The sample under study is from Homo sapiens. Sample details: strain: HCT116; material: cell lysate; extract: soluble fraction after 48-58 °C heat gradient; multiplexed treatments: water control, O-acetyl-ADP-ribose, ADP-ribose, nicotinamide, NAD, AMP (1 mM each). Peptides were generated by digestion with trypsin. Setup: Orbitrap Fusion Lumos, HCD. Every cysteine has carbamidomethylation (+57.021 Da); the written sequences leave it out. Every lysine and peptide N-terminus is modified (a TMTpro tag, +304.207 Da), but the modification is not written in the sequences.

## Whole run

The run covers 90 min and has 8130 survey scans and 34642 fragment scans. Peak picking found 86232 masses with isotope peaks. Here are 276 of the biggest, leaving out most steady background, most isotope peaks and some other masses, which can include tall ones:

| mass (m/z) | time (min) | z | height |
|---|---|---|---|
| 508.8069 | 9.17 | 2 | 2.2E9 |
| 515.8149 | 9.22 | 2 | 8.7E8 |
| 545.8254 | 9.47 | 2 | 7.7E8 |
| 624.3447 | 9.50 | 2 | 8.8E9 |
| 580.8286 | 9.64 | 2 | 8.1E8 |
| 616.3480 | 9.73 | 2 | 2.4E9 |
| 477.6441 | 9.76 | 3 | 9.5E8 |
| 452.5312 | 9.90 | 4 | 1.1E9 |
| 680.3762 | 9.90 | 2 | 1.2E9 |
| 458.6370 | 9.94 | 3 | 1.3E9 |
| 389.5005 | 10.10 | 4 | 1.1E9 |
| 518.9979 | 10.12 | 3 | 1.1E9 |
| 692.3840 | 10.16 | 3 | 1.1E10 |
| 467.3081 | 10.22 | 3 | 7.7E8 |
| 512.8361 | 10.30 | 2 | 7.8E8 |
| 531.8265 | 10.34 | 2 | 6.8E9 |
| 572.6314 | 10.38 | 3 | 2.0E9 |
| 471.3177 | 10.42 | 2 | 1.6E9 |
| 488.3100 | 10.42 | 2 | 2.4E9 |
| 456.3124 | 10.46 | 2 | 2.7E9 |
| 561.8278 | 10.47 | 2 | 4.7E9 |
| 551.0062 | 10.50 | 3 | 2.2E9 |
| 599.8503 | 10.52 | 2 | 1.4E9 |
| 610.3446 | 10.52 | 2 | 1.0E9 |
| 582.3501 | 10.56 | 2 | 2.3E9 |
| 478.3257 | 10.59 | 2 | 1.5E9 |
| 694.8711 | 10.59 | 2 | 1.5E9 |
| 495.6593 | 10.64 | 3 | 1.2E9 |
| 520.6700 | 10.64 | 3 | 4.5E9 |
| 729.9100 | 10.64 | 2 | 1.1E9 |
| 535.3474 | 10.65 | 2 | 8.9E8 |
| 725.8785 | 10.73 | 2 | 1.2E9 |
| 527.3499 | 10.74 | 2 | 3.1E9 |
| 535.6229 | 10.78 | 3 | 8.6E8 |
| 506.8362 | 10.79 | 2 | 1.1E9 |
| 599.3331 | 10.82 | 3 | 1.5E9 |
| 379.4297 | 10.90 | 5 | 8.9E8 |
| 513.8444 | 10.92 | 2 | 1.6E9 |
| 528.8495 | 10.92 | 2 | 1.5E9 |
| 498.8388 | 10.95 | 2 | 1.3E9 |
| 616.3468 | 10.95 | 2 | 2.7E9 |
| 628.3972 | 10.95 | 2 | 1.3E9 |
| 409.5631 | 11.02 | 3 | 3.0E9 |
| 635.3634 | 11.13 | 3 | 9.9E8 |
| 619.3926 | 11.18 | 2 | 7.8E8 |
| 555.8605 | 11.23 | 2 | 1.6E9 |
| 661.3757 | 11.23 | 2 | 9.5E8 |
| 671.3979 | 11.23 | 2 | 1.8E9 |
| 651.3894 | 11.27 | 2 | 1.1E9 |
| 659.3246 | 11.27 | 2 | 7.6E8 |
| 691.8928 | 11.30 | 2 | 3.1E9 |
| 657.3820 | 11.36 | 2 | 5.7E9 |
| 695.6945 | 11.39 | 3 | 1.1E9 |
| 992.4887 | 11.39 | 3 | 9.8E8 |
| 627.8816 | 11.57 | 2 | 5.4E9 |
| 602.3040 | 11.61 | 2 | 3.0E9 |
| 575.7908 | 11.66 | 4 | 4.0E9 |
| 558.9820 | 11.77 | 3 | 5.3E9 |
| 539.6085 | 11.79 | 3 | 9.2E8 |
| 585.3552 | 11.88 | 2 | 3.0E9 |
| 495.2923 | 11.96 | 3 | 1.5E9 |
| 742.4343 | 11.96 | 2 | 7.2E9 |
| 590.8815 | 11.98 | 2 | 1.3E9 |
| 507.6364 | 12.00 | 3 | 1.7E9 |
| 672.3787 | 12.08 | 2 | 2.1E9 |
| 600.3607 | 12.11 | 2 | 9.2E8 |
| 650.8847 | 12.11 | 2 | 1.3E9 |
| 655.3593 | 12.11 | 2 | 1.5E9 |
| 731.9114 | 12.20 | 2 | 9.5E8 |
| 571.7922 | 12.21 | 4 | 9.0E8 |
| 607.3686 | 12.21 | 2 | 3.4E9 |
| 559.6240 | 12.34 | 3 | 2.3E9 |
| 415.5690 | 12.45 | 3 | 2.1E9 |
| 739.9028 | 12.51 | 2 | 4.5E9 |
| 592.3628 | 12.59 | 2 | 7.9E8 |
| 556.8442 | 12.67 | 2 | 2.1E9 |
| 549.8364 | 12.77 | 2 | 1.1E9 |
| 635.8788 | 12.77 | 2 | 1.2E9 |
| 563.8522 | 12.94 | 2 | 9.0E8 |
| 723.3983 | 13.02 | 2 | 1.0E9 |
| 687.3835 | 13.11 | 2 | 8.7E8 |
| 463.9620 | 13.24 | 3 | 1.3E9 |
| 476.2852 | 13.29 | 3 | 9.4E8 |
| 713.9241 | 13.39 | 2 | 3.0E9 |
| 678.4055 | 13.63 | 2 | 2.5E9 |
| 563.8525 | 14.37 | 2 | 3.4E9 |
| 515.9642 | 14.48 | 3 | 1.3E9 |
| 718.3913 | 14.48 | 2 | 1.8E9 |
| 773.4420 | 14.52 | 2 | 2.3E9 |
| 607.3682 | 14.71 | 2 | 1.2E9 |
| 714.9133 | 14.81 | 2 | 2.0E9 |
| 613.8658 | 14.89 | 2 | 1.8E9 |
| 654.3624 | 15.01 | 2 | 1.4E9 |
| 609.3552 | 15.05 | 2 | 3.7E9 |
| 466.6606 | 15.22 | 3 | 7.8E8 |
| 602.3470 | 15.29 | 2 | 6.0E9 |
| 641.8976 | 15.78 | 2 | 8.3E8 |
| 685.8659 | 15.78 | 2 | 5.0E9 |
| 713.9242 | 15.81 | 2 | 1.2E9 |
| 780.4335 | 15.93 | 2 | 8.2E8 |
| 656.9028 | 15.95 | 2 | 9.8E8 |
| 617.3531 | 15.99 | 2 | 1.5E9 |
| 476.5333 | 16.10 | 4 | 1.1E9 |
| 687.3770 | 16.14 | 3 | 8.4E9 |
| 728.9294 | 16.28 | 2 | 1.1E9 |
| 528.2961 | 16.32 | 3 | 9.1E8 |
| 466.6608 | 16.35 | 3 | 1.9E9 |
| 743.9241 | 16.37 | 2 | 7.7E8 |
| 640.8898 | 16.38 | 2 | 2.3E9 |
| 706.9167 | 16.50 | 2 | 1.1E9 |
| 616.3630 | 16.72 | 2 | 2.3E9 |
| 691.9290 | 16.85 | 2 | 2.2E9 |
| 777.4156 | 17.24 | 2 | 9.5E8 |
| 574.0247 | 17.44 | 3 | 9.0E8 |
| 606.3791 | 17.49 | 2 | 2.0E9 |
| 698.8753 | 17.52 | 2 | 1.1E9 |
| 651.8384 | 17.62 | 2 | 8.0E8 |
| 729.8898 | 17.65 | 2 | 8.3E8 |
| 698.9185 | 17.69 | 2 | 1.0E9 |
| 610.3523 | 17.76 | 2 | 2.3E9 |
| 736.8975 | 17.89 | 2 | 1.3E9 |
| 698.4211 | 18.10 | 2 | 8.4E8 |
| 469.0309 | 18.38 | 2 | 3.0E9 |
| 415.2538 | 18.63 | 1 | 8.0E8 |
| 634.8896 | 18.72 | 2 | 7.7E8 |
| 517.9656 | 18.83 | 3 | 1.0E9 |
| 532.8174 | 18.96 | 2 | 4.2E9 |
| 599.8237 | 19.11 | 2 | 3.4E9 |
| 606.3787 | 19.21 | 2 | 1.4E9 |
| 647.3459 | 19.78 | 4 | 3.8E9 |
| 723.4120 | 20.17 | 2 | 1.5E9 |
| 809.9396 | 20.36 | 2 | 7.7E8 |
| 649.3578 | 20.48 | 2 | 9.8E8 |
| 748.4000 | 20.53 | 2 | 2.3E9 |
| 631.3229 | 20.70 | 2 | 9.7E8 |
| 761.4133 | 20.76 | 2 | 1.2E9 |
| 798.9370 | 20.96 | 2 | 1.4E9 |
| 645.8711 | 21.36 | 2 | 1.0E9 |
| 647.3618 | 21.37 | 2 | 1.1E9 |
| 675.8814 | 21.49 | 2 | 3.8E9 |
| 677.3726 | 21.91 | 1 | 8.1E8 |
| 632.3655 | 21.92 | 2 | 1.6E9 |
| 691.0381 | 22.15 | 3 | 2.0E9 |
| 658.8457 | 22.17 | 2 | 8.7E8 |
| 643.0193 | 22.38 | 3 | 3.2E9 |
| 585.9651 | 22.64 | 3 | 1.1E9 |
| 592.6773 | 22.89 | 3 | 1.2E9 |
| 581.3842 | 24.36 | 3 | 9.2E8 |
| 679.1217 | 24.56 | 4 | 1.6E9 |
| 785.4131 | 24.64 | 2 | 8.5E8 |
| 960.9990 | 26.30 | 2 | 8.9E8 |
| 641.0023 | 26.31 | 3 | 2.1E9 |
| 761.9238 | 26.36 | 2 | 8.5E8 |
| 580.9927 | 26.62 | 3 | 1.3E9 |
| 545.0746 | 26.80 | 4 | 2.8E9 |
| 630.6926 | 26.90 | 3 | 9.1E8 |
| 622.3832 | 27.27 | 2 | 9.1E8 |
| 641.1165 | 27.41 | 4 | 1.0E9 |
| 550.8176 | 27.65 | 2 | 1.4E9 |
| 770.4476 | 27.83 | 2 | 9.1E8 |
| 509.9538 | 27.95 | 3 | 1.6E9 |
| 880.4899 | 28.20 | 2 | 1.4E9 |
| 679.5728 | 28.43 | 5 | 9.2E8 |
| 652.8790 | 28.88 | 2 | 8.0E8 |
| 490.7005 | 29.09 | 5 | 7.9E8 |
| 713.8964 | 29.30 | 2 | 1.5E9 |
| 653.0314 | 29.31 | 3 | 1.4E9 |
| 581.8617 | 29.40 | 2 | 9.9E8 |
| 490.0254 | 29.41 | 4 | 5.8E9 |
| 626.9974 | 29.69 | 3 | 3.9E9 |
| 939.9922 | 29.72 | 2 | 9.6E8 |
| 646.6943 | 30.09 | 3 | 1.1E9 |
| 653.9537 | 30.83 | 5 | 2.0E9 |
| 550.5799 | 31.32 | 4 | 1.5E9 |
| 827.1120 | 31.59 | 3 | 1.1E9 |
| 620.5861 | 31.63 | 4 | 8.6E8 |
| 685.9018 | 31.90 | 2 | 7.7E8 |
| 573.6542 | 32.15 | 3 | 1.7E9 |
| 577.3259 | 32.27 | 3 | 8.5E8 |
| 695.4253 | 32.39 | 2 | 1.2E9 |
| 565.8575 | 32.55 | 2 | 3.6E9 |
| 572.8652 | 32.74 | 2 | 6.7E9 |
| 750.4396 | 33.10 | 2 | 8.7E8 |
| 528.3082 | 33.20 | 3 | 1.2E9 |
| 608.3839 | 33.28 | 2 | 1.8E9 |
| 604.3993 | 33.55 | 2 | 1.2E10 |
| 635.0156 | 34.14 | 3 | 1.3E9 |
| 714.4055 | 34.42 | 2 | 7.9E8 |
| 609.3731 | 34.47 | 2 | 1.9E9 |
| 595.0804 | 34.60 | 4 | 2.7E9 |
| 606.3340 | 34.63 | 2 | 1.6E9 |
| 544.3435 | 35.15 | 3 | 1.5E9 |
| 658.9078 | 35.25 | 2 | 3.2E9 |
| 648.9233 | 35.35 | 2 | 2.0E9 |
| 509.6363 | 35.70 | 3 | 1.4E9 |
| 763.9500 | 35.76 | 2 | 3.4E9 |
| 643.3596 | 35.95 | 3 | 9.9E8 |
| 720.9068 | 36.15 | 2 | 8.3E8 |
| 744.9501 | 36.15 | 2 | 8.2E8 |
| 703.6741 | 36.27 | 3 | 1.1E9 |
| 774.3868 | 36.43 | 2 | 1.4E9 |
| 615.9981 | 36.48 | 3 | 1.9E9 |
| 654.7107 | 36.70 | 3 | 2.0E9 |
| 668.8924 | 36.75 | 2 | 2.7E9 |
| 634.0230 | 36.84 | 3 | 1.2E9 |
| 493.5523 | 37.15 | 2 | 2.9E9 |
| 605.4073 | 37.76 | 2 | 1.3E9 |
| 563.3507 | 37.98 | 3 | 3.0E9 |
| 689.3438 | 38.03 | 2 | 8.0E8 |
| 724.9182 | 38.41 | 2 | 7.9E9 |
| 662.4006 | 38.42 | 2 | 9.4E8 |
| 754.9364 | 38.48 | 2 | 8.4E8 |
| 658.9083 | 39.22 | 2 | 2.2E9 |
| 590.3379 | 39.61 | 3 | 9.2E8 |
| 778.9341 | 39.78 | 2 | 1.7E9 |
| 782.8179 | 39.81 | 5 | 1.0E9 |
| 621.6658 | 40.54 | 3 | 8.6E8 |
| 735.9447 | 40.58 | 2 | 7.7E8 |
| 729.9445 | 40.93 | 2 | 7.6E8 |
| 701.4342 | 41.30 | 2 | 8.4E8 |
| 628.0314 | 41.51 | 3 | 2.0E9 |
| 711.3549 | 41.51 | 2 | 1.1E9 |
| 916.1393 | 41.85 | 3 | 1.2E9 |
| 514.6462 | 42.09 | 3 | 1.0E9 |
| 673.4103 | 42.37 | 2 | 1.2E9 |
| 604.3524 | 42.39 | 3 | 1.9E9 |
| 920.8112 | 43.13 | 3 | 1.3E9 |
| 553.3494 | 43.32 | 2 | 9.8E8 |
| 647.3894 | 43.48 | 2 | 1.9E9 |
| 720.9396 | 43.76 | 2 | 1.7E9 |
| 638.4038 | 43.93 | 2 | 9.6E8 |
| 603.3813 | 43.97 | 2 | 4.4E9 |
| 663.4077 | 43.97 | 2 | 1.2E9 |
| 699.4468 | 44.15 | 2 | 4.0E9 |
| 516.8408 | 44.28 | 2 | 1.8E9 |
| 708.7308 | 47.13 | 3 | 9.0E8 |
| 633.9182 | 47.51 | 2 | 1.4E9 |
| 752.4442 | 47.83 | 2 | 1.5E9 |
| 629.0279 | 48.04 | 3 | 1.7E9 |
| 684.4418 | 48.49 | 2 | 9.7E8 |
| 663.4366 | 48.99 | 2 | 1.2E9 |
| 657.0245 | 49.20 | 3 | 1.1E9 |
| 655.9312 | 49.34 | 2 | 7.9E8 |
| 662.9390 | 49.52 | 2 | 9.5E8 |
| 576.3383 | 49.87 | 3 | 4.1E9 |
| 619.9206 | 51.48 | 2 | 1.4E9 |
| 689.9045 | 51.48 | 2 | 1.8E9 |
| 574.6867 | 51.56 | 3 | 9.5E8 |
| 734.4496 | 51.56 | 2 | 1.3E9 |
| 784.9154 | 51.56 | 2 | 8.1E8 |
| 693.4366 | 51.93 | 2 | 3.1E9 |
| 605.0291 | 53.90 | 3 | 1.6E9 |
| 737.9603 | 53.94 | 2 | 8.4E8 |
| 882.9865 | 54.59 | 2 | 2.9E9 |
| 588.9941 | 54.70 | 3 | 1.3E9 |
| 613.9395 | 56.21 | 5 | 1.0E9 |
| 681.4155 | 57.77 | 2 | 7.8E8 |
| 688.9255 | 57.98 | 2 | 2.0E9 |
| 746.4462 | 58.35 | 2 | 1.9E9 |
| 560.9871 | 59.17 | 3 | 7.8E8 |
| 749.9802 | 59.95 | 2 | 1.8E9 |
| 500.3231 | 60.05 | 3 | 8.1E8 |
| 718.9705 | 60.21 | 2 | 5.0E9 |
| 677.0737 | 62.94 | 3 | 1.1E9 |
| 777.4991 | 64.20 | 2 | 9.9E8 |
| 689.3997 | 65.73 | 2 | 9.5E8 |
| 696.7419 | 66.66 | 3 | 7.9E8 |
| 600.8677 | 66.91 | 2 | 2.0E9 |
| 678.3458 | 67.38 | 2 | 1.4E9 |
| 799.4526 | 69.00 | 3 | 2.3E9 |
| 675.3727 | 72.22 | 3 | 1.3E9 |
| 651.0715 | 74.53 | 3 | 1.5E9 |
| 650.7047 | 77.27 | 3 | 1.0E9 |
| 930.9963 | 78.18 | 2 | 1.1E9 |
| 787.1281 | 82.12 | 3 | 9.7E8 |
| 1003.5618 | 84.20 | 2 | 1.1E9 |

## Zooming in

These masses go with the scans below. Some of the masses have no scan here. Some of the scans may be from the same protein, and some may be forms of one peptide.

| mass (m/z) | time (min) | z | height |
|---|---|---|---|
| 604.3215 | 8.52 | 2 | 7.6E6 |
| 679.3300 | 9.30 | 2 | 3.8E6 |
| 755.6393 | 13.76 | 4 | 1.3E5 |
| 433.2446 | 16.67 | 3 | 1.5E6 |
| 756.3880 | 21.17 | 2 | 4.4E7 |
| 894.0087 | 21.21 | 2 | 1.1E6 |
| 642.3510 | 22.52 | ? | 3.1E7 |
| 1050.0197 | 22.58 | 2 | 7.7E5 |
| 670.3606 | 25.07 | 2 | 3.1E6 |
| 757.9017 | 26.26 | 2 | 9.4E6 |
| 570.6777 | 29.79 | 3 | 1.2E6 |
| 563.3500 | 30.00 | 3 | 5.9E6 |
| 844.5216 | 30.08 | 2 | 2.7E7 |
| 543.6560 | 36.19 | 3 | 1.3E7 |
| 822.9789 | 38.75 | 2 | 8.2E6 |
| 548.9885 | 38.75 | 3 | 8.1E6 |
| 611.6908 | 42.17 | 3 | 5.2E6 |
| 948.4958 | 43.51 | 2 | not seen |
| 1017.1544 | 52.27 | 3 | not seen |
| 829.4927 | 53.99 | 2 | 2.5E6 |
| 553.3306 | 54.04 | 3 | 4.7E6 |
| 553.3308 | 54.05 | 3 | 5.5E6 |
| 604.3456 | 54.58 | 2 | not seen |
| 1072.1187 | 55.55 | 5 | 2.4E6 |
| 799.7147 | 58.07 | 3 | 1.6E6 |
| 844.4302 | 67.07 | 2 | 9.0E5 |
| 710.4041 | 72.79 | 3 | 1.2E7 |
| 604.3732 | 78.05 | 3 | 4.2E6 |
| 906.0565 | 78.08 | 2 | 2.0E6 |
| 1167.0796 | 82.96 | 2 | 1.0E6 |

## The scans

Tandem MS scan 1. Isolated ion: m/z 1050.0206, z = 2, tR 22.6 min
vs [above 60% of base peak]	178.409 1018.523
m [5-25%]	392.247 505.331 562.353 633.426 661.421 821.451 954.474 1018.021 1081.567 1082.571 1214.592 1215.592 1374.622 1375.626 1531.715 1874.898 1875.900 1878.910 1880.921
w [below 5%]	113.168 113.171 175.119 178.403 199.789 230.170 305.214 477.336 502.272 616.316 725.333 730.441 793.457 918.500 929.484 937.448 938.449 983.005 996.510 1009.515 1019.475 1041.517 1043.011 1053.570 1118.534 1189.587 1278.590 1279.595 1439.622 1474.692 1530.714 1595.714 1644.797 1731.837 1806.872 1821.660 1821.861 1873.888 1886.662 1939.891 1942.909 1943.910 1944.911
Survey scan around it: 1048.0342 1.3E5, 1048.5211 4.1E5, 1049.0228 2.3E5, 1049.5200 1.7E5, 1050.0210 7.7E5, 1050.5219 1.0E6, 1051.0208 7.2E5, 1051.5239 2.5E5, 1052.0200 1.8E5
Peak identities: 175.12 y1, 502.27 y4, 616.32 y5, 1278.59 y11, 392.25 b1, 505.33 b2, 562.35 b3, 661.42 b4, 821.45 b5, 918.50 b6, 1081.57 b7, 954.47 y9-CH4SO, 1214.59 y11-CH4SO, 1374.62 y12-CH4SO, 1530.71 y14-CH4SO, 477.34 a2, 633.43 a4, 793.46 a5, 1053.57 a7, 1018.02 precursor-CH4SO++, 1041.52 precursor-NH3++, 305.21 cleaved tag, 1082.57 b7 13C, 1215.59 y11-CH4SO 13C, 1279.60 y11 13C, 1375.63 y12-CH4SO 13C
Peptide call: SLGVCPYPGM(+15.99)TNQQAR
Reliability: strong, 85%
Other possibilities: SLGVCPYP(+15.99)GMTNQQAR, very weak, 15%
Localization is not certain.
From: Isoform 3 of Tyrosine-protein kinase Fer (FER, P16591-3) (or a close relative)

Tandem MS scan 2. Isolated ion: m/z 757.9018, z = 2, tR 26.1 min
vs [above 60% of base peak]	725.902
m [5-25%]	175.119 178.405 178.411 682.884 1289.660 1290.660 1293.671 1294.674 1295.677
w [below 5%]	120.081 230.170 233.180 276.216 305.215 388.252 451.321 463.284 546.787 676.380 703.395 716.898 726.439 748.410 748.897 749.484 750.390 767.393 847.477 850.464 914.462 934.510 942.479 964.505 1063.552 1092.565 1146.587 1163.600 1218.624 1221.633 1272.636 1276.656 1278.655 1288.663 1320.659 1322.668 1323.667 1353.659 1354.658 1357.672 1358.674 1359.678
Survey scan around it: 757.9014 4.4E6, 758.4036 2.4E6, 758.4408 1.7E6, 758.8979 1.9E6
Peak identities: 175.12 y1, 748.41 y6, 847.48 y7, 934.51 y8, 1063.55 y9, 767.39 b4, 914.46 b5, 703.40 b4-CH4SO, 850.46 b5-CH4SO, 964.51 b6-CH4SO, 1092.57 b7-CH4SO, 1163.60 b8-CH4SO, 1322.67 b9-H2O, 1323.67 b9-NH3, 725.90 precursor-CH4SO++, 748.90 precursor-H2O++, 120.08 imm F, 305.22 cleaved tag
Peptide call: M(+15.99)ESVFNQAIR
Reliability: strong, 90%
From: Cytoplasmic FMR1-interacting protein 2 (CYFIP2, Q96F07)

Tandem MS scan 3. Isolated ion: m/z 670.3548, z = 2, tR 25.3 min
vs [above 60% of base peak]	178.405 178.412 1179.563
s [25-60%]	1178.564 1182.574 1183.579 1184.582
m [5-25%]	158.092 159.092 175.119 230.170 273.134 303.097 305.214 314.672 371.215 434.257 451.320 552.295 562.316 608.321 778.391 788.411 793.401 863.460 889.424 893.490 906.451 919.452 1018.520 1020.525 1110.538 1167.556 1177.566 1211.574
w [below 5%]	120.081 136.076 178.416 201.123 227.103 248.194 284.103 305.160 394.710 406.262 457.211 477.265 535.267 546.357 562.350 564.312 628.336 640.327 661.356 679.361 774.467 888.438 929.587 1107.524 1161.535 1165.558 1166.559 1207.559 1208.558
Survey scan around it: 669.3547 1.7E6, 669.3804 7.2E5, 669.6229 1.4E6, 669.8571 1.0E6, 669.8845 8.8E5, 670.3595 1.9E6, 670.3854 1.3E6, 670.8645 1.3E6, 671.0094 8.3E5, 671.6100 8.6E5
Peak identities: 175.12 y1, 552.30 y4, 778.39 y6, 906.45 y7, 434.26 b1, 562.32 b2, 788.41 b4, 919.45 b5, 1018.52 b6, 158.09 y1-NH3, 305.16 y2-NH3, 535.27 y4-NH3, 888.44 y7-H2O, 889.42 y7-NH3, 406.26 a1, 120.08 imm F, 305.21 cleaved tag
Peptide call: EQPEMVFR
Reliability: very strong, 99%
From: Protein transport protein Sec24D (SEC24D, O94855)

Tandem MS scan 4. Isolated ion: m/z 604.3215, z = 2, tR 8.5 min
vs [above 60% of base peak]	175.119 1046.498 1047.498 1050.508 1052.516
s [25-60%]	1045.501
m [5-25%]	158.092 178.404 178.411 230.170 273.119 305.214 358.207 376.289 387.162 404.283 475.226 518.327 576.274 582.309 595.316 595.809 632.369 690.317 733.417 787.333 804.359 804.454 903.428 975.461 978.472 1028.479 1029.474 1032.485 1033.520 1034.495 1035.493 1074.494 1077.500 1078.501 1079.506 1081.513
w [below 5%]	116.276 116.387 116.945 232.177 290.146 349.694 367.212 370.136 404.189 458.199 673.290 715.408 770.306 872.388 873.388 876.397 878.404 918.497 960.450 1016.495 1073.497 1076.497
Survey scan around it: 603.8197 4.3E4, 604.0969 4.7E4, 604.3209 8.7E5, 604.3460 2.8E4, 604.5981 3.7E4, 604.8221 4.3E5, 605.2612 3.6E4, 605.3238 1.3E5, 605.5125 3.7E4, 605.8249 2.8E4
Peak identities: 175.12 y1, 290.15 y2, 404.19 y4, 475.23 y5, 576.27 y6, 690.32 y8, 804.36 y10, 404.28 b1, 518.33 b3, 632.37 b5, 733.42 b6, 804.45 b7, 918.50 b9, 1033.52 b10, 158.09 y1-NH3, 273.12 y2-NH3, 387.16 y4-NH3, 458.20 y5-NH3, 673.29 y8-NH3, 787.33 y10-NH3, 715.41 b6-H2O, 376.29 a1, 595.32 precursor-H2O++, 595.81 precursor-NH3++, 305.21 cleaved tag
Peptide call: VGGGGTAGGDR
Reliability: very strong, 99%
From: Eukaryotic translation initiation factor 3 subunit J (EIF3J, O75822)

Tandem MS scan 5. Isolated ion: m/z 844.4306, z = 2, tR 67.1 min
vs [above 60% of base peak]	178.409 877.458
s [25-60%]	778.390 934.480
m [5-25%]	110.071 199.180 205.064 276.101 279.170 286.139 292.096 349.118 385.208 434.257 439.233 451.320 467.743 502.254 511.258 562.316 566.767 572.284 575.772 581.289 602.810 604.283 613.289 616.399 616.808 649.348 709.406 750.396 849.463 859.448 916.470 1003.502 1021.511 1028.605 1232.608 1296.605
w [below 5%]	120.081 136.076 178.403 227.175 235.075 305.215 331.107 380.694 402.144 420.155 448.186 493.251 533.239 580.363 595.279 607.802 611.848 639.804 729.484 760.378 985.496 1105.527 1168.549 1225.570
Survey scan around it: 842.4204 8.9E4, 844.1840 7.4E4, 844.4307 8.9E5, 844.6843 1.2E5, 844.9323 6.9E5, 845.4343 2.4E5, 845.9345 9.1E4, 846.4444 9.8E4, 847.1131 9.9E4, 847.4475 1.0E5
Peak identities: 279.17 y2, 434.26 b1, 562.32 b2, 649.35 b3, 778.39 b4, 877.46 b5, 934.48 b6, 1021.51 b7, 1168.55 b8, 1225.57 b9, 1296.61 b10, 760.38 b4-H2O, 859.45 b5-H2O, 916.47 b6-H2O, 1003.50 b7-H2O, 1232.61 b10-CH4SO, 750.40 a4, 849.46 a5, 276.10 internal-M(+15.99)GA, 286.14 internal-EVG, 292.10 internal-GSM(+15.99), 349.12 internal-GSM(+15.99)G, 120.08 imm F, 305.22 cleaved tag
Peptide call: EQSEVGSM(+15.99)GALLF
Reliability: very strong, 99%
From: Protein transport protein Sec61 subunit alpha isoform 1 (SEC61A1, P61619)

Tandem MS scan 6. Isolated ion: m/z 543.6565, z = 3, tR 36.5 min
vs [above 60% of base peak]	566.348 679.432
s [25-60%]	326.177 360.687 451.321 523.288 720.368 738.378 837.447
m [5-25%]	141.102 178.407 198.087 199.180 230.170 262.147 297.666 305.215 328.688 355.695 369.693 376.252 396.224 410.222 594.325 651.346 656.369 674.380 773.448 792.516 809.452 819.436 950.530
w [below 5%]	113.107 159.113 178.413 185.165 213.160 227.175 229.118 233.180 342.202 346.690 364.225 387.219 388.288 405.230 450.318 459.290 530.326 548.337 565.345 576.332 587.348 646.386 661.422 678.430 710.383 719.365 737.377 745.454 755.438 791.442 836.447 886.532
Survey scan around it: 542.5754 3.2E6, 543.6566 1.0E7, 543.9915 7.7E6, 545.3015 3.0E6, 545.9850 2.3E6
Peak identities: 451.32 y1, 566.35 y2, 679.43 y3, 792.52 y4, 376.25 b1, 523.29 b2, 594.33 b3, 651.35 b4, 738.38 b5, 837.45 b6, 950.53 b7, 548.34 y2-H2O, 661.42 y3-H2O, 459.29 b2-CH4SO, 530.33 b3-CH4SO, 587.35 b4-CH4SO, 674.38 b5-CH4SO, 720.37 b5-H2O, 773.45 b6-CH4SO, 819.44 b6-H2O, 886.53 b7-CH4SO, 710.38 a5, 809.45 a6, 185.17 internal-VL-CO, 199.18 internal-LL-CO, 213.16 internal-VL, 227.18 internal-LL, 229.12 internal-LD, 342.20 internal-LLD, 305.22 cleaved tag
Peptide call: AM(+15.99)AGSVLLDK
Reliability: very strong, 99%
From: Cytoplasmic FMR1-interacting protein 2 (CYFIP2, Q96F07)

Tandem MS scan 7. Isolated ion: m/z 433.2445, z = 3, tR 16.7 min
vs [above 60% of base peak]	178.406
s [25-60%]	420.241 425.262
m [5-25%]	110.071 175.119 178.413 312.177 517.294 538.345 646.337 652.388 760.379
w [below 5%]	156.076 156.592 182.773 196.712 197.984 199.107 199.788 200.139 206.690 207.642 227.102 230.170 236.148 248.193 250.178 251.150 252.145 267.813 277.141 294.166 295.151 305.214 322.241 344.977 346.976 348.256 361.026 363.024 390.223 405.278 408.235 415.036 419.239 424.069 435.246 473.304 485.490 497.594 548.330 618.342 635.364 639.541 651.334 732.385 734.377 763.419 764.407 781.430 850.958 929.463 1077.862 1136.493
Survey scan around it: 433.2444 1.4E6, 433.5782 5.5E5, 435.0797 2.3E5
Peak identities: 175.12 y1, 312.18 y2, 156.59 y2++, 425.26 y3, 538.35 y4, 652.39 y5, 781.43 y6, 420.24 b1, 517.29 b2, 646.34 b3, 760.38 b4, 294.17 y2-H2O, 295.15 y2-NH3, 408.24 y3-NH3, 635.36 y5-NH3, 763.42 y6-H2O, 764.41 y6-NH3, 618.34 a3, 732.39 a4, 199.11 internal-PE-CO, 227.10 internal-PE, 251.15 internal-LH, 110.07 imm H, 305.21 cleaved tag
Peptide call: DPENILHR
Reliability: very strong, 99%
From: Conserved oligomeric Golgi complex subunit 6 (COG6, Q9Y2V7)

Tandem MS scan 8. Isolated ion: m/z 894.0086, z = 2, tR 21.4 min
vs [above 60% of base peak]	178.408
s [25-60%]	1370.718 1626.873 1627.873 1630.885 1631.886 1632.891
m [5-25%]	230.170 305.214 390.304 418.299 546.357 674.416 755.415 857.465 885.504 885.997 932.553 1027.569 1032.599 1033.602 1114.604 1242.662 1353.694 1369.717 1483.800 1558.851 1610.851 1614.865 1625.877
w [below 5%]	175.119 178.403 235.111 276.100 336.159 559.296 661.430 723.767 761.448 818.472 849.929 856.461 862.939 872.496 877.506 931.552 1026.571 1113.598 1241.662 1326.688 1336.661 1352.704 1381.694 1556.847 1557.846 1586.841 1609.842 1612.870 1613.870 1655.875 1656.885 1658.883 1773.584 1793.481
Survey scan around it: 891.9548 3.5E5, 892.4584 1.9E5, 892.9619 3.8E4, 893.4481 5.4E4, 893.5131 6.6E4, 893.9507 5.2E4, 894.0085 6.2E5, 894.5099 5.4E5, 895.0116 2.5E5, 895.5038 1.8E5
Peak identities: 175.12 y1, 559.30 y5, 755.42 y7, 856.46 y8, 1026.57 y10, 1113.60 y11, 1241.66 y12, 1369.72 y13, 418.30 b1, 546.36 b2, 674.42 b3, 761.45 b4, 818.47 b5, 931.55 b6, 1032.60 b7, 390.30 a1, 305.21 cleaved tag, 932.55 b6 13C, 1033.60 b7 13C
Peptide call: IQQSGLTPVQAQGR
Reliability: very strong, 99%
From: Probable tRNA(His) guanylyltransferase (THG1L, Q9NWX6)

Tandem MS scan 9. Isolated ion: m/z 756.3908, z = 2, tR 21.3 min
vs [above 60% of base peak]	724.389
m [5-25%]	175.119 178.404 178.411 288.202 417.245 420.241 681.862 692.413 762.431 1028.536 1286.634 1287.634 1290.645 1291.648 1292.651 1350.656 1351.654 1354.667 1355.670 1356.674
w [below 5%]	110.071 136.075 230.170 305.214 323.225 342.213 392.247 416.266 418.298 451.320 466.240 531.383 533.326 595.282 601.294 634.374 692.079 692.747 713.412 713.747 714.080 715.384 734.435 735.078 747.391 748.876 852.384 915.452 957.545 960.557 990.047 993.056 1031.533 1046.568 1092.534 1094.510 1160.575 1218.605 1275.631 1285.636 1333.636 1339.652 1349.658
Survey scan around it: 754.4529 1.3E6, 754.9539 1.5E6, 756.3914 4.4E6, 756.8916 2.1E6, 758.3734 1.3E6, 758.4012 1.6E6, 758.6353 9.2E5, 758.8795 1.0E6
Peak identities: 175.12 y1, 288.20 y2, 417.25 y3, 1092.53 y9, 420.24 b1, 533.33 b2, 634.37 b3, 762.43 b4, 915.45 y8-CH4SO, 1028.54 y9-CH4SO, 1031.53 b7-CH4SO, 1160.58 b8-CH4SO, 392.25 a1, 734.44 a4, 724.39 precursor-CH4SO++, 305.21 cleaved tag
Peptide call: DLTQM(+15.99)ADELR
Reliability: strong, 90%
From: N-alpha-acetyltransferase 10 (NAA10, P41227)

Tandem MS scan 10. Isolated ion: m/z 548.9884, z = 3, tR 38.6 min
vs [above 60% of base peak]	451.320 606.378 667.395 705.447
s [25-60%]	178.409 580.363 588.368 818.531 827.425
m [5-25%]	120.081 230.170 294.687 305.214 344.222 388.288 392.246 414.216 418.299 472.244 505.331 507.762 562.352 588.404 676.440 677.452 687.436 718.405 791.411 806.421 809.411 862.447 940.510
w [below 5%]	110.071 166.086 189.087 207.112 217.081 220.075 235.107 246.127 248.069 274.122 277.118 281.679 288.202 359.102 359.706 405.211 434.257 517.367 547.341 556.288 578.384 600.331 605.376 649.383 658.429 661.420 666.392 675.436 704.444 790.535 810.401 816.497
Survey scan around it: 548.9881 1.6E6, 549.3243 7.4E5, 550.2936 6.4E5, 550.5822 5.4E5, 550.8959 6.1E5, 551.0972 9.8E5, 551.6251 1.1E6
Peak identities: 451.32 y1, 580.36 y2, 667.40 y3, 827.43 y4, 414.22 y4++, 940.51 y5, 392.25 b1, 505.33 b2, 606.38 b3, 705.45 b4, 818.53 b5, 562.35 y2-H2O, 281.68 y2-H2O++, 649.38 y3-H2O, 809.41 y4-H2O, 810.40 y4-NH3, 405.21 y4-H2O++, 588.37 b3-H2O, 687.44 b4-H2O, 578.38 a3, 677.45 a4, 790.54 a5, 189.09 internal-SE-CO, 217.08 internal-SE, 220.08 internal-CS-CO, 246.13 internal-LC-CO, 248.07 internal-CS, 274.12 internal-LC, 305.21 cleaved tag
Peptide call: SLTVLCSEK
Reliability: very strong, 99%
From: Eukaryotic translation initiation factor 3 subunit J (EIF3J, O75822)

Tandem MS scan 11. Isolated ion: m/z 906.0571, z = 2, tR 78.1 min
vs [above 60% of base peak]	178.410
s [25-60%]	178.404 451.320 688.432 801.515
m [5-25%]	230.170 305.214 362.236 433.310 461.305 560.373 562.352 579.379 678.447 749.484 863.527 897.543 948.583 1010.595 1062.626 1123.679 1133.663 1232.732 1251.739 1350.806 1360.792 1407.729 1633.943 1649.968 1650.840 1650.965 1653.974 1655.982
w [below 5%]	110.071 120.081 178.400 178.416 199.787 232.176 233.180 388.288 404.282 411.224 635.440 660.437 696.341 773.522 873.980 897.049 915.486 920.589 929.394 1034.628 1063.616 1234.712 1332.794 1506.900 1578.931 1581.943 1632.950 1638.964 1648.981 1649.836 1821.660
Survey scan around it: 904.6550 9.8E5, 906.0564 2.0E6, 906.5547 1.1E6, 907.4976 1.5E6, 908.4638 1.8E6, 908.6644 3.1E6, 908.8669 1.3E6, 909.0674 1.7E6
Peak identities: 451.32 y1, 579.38 y2, 678.45 y3, 749.48 y4, 863.53 y5, 1010.60 y6, 1123.68 y7, 1251.74 y8, 1350.81 y9, 362.24 b1, 461.31 b2, 560.37 b3, 688.43 b4, 801.52 b5, 948.58 b6, 1062.63 b7, 1133.66 b8, 1232.73 b9, 1360.79 b10, 660.44 y3-H2O, 1234.71 y8-NH3, 433.31 a2, 773.52 a5, 920.59 a6, 1034.63 a7, 1332.79 a10, 897.05 precursor-H2O++, 897.54 precursor-NH3++, 120.08 imm F, 305.21 cleaved tag
Peptide call: GVVQLFNAVQK
Reliability: very strong, 99%
From: RRP15-like protein (RRP15, Q9Y3B9)

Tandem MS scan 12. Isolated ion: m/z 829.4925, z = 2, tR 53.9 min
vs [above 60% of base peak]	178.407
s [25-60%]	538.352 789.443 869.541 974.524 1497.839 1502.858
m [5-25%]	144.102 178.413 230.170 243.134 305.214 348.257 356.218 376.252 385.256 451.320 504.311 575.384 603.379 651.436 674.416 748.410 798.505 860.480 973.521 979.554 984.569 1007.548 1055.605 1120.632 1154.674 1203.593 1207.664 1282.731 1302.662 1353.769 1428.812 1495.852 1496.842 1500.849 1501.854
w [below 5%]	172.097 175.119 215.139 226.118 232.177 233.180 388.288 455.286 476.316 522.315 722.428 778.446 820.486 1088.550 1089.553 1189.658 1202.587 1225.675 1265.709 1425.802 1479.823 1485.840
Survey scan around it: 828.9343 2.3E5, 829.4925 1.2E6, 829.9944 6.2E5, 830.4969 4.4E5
Peak identities: 451.32 y1, 538.35 y2, 651.44 y3, 798.51 y4, 869.54 y5, 984.57 y6, 1055.61 y7, 1154.67 y8, 1282.73 y9, 376.25 b1, 504.31 b2, 603.38 b3, 674.42 b4, 789.44 b5, 860.48 b6, 1007.55 b7, 1120.63 b8, 1207.66 b9, 1265.71 y9-NH3, 1189.66 b9-H2O, 348.26 a1, 476.32 a2, 575.38 a3, 979.55 a7, 820.49 precursor-H2O++, 305.21 cleaved tag
Peptide call: AQVADAFLSK
Reliability: very strong, 99%
From: Conserved oligomeric Golgi complex subunit 6 (COG6, Q9Y2V7)

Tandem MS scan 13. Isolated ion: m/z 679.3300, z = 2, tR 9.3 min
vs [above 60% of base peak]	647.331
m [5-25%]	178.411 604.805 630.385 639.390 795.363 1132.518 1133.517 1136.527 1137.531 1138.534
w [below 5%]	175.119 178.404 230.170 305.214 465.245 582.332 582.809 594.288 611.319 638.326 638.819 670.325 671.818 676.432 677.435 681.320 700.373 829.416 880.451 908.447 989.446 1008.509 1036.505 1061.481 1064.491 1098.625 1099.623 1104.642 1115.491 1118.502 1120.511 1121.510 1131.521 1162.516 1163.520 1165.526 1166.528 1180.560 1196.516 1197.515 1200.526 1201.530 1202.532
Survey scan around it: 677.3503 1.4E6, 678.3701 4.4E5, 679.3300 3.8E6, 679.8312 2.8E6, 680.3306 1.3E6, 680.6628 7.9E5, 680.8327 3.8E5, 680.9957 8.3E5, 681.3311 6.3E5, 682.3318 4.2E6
Peak identities: 175.12 y1, 465.25 b1, 594.29 b2, 681.32 b3, 795.36 b4, 908.45 b5, 1036.51 b6, 700.37 y6-CH4SO, 829.42 y7-CH4SO, 1165.53 b7-H2O, 880.45 a5, 1008.51 a6, 647.33 precursor-CH4SO++, 670.33 precursor-H2O++, 305.21 cleaved tag, 1166.53 b7-H2O 13C
Peptide call: CESNLQM(+15.99)R
Reliability: strong, 90%
From: Integrin alpha-3 (ITGA3, P26006)

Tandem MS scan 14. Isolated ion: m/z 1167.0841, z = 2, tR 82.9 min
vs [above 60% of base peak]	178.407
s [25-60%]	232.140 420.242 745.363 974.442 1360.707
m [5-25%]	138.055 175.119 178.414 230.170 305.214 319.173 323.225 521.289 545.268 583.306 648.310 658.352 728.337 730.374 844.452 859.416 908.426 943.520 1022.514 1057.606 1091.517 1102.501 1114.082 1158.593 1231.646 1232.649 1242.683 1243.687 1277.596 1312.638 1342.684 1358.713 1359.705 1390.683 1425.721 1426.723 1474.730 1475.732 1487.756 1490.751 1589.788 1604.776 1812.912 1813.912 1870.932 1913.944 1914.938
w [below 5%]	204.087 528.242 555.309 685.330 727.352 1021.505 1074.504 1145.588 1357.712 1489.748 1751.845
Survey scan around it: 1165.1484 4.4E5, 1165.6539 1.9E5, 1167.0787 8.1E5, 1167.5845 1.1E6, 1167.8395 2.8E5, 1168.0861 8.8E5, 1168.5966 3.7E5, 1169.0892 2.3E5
Peak identities: 175.12 y1, 232.14 y2, 648.31 y6, 745.36 y7, 908.43 y8, 1021.51 y9, 1231.65 y11, 1359.71 y12, 1474.73 y13, 420.24 b1, 583.31 b2, 730.37 b3, 859.42 b4, 974.44 b5, 1102.50 b6, 1312.64 b8, 1425.72 b9, 727.35 y7-H2O, 728.34 y7-NH3, 1342.68 y12-NH3, 555.31 a2, 1074.50 a6, 305.21 cleaved tag, 1022.51 y9 13C, 1232.65 y11 13C, 1360.71 y12 13C, 1426.72 b9 13C, 1475.73 y13 13C
Peptide call: DYFEDQPLLYPPGFDGR
Reliability: strong, 90%
From: Probable tRNA(His) guanylyltransferase (THG1L, Q9NWX6)

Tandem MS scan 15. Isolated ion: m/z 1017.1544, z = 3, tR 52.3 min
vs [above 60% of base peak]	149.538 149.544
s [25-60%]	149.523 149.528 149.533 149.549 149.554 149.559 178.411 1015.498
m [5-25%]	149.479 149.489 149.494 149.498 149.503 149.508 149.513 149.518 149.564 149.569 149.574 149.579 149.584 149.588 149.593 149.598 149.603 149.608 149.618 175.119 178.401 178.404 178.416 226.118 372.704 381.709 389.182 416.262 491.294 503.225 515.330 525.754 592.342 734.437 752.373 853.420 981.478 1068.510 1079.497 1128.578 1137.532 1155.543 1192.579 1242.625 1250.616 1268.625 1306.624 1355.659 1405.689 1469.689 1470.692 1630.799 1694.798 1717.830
Peak identities: 175.12 y1, 416.26 y3, 515.33 y4, 1079.50 y8, 1192.58 y9, 1306.62 y10, 1469.69 y11, 1694.80 y13, 491.29 b1, 592.34 b2, 752.37 b3, 853.42 b4, 981.48 b5, 1068.51 b6, 1155.54 b7, 1268.63 b8, 1355.66 b9, 1015.50 y8-CH4SO, 1128.58 y9-CH4SO, 1242.63 y10-CH4SO, 1405.69 y11-CH4SO, 1630.80 y13-CH4SO, 1717.83 y14-CH4SO, 1137.53 b7-H2O, 1250.62 b8-H2O, 389.18 internal-PQY, 503.23 internal-PQYN, 1470.69 y11 13C
Peptide call: WTCTQSSISPQYNICEQM(+15.99)VQIR
Reliability: very strong, 99%
From: Cytoplasmic FMR1-interacting protein 2 (CYFIP2, Q96F07)

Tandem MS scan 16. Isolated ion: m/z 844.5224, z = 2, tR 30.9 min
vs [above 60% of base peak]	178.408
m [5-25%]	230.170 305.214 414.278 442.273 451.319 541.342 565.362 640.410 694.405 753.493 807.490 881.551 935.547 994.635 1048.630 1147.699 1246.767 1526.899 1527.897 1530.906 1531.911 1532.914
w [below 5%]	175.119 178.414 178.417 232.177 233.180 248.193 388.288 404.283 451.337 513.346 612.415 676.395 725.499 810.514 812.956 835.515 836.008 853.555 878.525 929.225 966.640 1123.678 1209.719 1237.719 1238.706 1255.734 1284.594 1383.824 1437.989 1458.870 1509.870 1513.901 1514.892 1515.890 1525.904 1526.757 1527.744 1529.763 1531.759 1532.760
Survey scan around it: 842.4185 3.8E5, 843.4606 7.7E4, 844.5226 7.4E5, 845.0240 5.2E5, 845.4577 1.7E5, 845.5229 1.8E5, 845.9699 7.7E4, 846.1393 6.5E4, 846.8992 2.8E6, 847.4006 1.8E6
Peak identities: 451.32 y1, 565.36 y2, 694.41 y3, 807.49 y4, 878.53 y5, 935.55 y6, 1048.63 y7, 1147.70 y8, 1246.77 y9, 442.27 b1, 541.34 b2, 640.41 b3, 753.49 b4, 810.51 b5, 881.55 b6, 994.64 b7, 1123.68 b8, 1237.72 b9, 676.40 y3-H2O, 414.28 a1, 513.35 a2, 612.42 a3, 725.50 a4, 853.56 a6, 966.64 a7, 1209.72 a9, 835.52 precursor-H2O++, 836.01 precursor-NH3++, 305.21 cleaved tag
Peptide call: HVVLGAIENK
Reliability: very strong, 99%
From: N-alpha-acetyltransferase 10 (NAA10, P41227)

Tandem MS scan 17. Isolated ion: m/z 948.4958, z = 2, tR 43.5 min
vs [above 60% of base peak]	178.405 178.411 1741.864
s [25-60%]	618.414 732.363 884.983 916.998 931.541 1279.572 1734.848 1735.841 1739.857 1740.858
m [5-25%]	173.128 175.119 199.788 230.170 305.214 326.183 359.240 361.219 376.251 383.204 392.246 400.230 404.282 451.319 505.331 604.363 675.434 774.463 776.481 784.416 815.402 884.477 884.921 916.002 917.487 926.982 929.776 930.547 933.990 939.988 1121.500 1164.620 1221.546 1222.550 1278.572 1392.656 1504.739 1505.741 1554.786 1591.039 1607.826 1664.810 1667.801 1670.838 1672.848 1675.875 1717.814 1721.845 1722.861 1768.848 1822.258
Peak identities: 175.12 y1, 400.23 y4, 732.36 y8, 1221.55 y12, 1278.57 y13, 1504.74 y15, 392.25 b1, 505.33 b2, 618.41 b3, 675.43 b4, 776.48 b5, 1164.62 b8, 326.18 y3-NH3, 383.20 y4-NH3, 305.21 cleaved tag, 1222.55 y12 13C
Peptide call: SLLGTWSDTSSGGPAR
Reliability: very strong, 99%
From: Protein transport protein Sec61 subunit alpha isoform 1 (SEC61A1, P61619)

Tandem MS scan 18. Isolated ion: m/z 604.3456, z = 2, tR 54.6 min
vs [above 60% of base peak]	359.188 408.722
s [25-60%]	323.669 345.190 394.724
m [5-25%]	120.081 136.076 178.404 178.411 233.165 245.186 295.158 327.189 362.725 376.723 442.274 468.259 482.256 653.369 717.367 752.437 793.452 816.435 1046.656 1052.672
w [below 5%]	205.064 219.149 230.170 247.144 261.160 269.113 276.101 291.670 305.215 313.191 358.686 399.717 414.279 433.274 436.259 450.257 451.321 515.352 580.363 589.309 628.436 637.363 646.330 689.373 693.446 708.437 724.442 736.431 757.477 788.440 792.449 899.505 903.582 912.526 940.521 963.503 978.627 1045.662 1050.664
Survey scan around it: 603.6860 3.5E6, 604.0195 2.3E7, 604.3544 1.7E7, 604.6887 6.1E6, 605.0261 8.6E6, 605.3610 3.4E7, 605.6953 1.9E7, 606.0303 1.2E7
Peak identities: 245.19 y2, 442.27 b1, 589.31 b2, 646.33 b3, 717.37 b4, 359.19 b4++, 816.44 b5, 408.72 b5++, 963.50 b6, 482.26 b6++, 653.37 b4-CH4SO, 752.44 b5-CH4SO, 399.72 b5-H2O++, 899.51 b6-CH4SO, 414.28 a1, 689.37 a4, 788.44 a5, 205.06 internal-M(+15.99)G, 219.15 internal-VF-CO, 233.17 internal-FL-CO, 247.14 internal-VF, 261.16 internal-FL, 276.10 internal-M(+15.99)GA, 120.08 imm F, 305.22 cleaved tag
Peptide call: HM(+15.99)GAVFLL
Reliability: very strong, 98%
From: Integrin alpha-3 (ITGA3, P26006)

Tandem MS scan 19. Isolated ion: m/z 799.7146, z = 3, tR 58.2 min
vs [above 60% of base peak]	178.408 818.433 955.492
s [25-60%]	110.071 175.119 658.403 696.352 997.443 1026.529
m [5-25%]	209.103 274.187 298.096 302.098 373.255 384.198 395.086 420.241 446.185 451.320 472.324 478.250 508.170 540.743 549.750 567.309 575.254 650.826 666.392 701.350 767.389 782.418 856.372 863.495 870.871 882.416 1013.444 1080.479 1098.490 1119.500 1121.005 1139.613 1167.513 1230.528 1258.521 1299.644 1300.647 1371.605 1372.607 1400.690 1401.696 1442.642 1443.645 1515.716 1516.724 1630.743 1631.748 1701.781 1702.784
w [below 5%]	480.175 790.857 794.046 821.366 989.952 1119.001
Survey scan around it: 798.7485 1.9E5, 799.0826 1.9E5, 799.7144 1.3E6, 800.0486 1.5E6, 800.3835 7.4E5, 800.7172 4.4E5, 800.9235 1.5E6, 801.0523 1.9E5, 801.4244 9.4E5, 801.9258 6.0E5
Peak identities: 175.12 y1, 274.19 y2, 373.26 y3, 472.32 y4, 658.40 y5, 818.43 y6, 955.49 y7, 478.25 y7++, 1026.53 y8, 1139.61 y9, 1299.64 y10, 1400.69 y11, 1515.72 y12, 1630.74 y13, 1701.78 y14, 420.24 b1, 567.31 b2, 696.35 b3, 767.39 b4, 882.42 b5, 997.44 b6, 1098.49 b7, 1258.52 b8, 1371.61 b9, 1442.64 b10, 1080.48 b7-H2O, 1230.53 a8, 794.05 precursor-NH3+++, 209.10 internal-AH, 298.10 internal-HC, 302.10 internal-ADD, 446.19 internal-CWV, 110.07 imm H, 1300.65 y10 13C, 1372.61 b9 13C, 1401.70 y11 13C, 1443.65 b10 13C, 1516.72 y12 13C, 1631.75 y13 13C, 1702.78 y14 13C
Peptide call: DFEADDTCLAHCWVVVR
Reliability: very strong, 99%
From: Probable tRNA(His) guanylyltransferase (THG1L, Q9NWX6)

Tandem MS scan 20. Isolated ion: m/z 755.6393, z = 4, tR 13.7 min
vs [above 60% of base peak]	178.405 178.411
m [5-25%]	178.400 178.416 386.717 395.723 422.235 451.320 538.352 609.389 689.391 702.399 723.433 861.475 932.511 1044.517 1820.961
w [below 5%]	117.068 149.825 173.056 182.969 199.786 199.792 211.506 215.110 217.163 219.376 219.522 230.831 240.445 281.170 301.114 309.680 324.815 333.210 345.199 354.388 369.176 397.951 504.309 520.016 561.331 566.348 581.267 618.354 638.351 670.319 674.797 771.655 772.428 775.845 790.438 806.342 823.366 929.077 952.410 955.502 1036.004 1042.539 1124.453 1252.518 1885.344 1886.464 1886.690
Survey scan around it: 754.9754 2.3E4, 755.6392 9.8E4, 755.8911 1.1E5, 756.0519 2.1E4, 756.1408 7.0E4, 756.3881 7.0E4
Peak identities: 451.32 y1, 538.35 y2, 609.39 y3, 723.43 y4, 1044.52 y18++, 504.31 b3, 561.33 b4, 618.35 b5, 689.39 b6, 790.44 b7, 861.48 b8, 932.51 b9, 1036.00 y18-NH3++, 772.43 b7-H2O, 301.11 internal-GDQ, 581.27 internal-PPSGNQ
Peptide call: AGAGGATAAPPSGNQNGAEGDQINASK
Reliability: strong, 90%
From: Heterogeneous nuclear ribonucleoprotein A/B (HNRNPAB, Q99729)

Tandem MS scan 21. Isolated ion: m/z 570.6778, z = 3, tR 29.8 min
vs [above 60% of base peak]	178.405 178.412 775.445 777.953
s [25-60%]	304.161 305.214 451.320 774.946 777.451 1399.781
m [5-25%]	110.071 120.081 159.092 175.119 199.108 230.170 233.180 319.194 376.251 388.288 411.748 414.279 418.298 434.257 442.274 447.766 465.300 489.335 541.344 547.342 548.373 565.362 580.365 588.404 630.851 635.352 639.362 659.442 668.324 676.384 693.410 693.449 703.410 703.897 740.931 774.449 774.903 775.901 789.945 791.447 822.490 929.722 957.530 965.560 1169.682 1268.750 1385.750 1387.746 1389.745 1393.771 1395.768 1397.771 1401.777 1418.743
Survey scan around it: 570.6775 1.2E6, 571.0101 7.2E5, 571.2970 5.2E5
Peak identities: 451.32 y1, 565.36 y2, 957.53 y6, 1169.68 y8, 1268.75 y9, 442.27 b1, 541.34 b2, 414.28 a1, 110.07 imm H, 305.21 cleaved tag
Peptide call: HVVLGAIENK, carrying a sodium ion in place of a proton (+21.982 Da) at an undetermined site
Reliability: weak, 40%
Other possibilities: EIERREAAK, very weak, 10%; something else, weak, 50%
Different peptides fit this precursor.
From: N-alpha-acetyltransferase 10 (NAA10, P41227), if the peptide is right

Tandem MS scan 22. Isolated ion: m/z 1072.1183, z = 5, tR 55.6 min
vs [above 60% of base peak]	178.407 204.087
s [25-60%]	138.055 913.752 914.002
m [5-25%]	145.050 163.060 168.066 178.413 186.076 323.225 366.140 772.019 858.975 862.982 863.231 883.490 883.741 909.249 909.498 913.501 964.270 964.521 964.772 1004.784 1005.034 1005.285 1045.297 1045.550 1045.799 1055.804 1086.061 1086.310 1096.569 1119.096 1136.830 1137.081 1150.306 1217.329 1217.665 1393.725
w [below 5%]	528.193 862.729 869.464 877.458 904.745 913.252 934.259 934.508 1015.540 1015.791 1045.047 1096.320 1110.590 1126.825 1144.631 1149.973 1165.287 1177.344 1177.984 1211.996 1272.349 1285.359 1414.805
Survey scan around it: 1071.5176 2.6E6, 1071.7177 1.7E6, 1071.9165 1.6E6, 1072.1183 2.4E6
Peak identities: -
Peptide call: no reliable match

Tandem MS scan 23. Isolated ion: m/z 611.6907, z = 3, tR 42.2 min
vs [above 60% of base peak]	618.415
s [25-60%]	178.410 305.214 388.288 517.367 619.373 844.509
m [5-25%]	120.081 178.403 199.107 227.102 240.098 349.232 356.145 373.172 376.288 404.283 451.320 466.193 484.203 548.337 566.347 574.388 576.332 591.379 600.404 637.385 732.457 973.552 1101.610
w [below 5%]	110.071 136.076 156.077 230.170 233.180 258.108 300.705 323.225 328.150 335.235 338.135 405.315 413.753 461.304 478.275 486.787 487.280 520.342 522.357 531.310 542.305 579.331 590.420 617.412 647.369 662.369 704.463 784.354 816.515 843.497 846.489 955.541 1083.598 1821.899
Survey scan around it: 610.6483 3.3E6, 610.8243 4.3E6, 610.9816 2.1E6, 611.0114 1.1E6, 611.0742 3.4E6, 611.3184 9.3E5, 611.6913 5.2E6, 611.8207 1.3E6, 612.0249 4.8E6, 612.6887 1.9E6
Peak identities: -
Peptide call: not identified

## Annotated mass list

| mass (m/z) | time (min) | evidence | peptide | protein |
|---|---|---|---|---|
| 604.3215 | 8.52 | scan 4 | VGGGGTAGGDR | EIF3J |
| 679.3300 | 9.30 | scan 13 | CESNLQM(+15.99)R | ITGA3 |
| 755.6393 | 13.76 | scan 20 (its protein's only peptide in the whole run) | AGAGGATAAPPSGNQNGAEGDQINASK | HNRNPAB (rests on one peptide) |
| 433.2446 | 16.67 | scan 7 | DPENILHR | COG6 |
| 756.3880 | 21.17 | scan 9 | DLTQM(+15.99)ADELR | NAA10 |
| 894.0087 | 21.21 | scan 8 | IQQSGLTPVQAQGR | THG1L |
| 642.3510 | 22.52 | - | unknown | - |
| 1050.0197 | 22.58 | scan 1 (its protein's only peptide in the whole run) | SLGVCPYPGM(+15.99)TNQQAR (site uncertain) | FER (or a close relative) (rests on one peptide) |
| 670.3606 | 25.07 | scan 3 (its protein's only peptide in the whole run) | EQPEMVFR | SEC24D (rests on one peptide) |
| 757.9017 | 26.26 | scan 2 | M(+15.99)ESVFNQAIR | CYFIP2 |
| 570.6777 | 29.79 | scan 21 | HVVLGAIENK with a sodium ion in place of a proton (+21.982 Da) (unlocalised) (only a guess) | NAA10, if the peptide is right |
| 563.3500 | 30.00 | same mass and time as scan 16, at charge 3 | HVVLGAIENK | NAA10 |
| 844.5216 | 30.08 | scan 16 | HVVLGAIENK | NAA10 |
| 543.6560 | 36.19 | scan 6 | AM(+15.99)AGSVLLDK | CYFIP2 |
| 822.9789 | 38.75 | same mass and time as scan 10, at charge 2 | SLTVLCSEK | EIF3J |
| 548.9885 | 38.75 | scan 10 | SLTVLCSEK | EIF3J |
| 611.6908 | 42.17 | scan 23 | unknown | - |
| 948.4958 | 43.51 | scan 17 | SLLGTWSDTSSGGPAR | SEC61A1 |
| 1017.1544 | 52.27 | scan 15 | WTCTQSSISPQYNICEQM(+15.99)VQIR | CYFIP2 |
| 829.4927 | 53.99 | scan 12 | AQVADAFLSK | COG6 |
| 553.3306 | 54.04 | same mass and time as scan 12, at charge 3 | AQVADAFLSK | COG6 |
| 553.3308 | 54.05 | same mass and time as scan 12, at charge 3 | AQVADAFLSK | COG6 |
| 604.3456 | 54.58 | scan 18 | HM(+15.99)GAVFLL | ITGA3 |
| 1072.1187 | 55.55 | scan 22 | unknown | - |
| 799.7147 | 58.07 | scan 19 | DFEADDTCLAHCWVVVR | THG1L |
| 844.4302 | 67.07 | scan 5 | EQSEVGSM(+15.99)GALLF | SEC61A1 |
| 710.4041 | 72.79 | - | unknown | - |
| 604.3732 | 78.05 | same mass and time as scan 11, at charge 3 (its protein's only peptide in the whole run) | GVVQLFNAVQK | RRP15 (rests on one peptide) |
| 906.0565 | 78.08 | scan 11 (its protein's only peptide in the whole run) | GVVQLFNAVQK | RRP15 (rests on one peptide) |
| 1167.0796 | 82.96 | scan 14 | DYFEDQPLLYPPGFDGR | THG1L |

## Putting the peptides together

- Scans 2, 6 and 15: 3 peptides of Cytoplasmic FMR1-interacting protein 2 (CYFIP2, Q96F07). These scans cover residues 332-353, 467-476 and 740-749 of its 1278 residues.
- Scans 4 and 10: 2 peptides of Eukaryotic translation initiation factor 3 subunit J (EIF3J, O75822). These scans cover residues 28-38 and 202-210 of its 258 residues.
- Scans 5 and 17: 2 peptides of Protein transport protein Sec61 subunit alpha isoform 1 (SEC61A1, P61619). These scans cover residues 319-334 and 464-476 of its 476 residues.
- Scans 7 and 12: 2 peptides of Conserved oligomeric Golgi complex subunit 6 (COG6, Q9Y2V7). These scans cover residues 150-159 and 640-647 of its 657 residues.
- Scans 8, 14 and 19: 3 peptides of Probable tRNA(His) guanylyltransferase (THG1L, Q9NWX6). These scans cover residues 40-56, 143-159 and 194-207 of its 298 residues.
- Scans 9 and 16: 2 peptides of N-alpha-acetyltransferase 10 (NAA10, P41227). These scans cover residues 150-159 and 170-179 of its 235 residues. Scan 21 may belong here too.
- Scans 13 and 18: 2 peptides of Integrin alpha-3 (ITGA3, P26006). These scans cover residues 277-284 and 621-628 of its 1051 residues.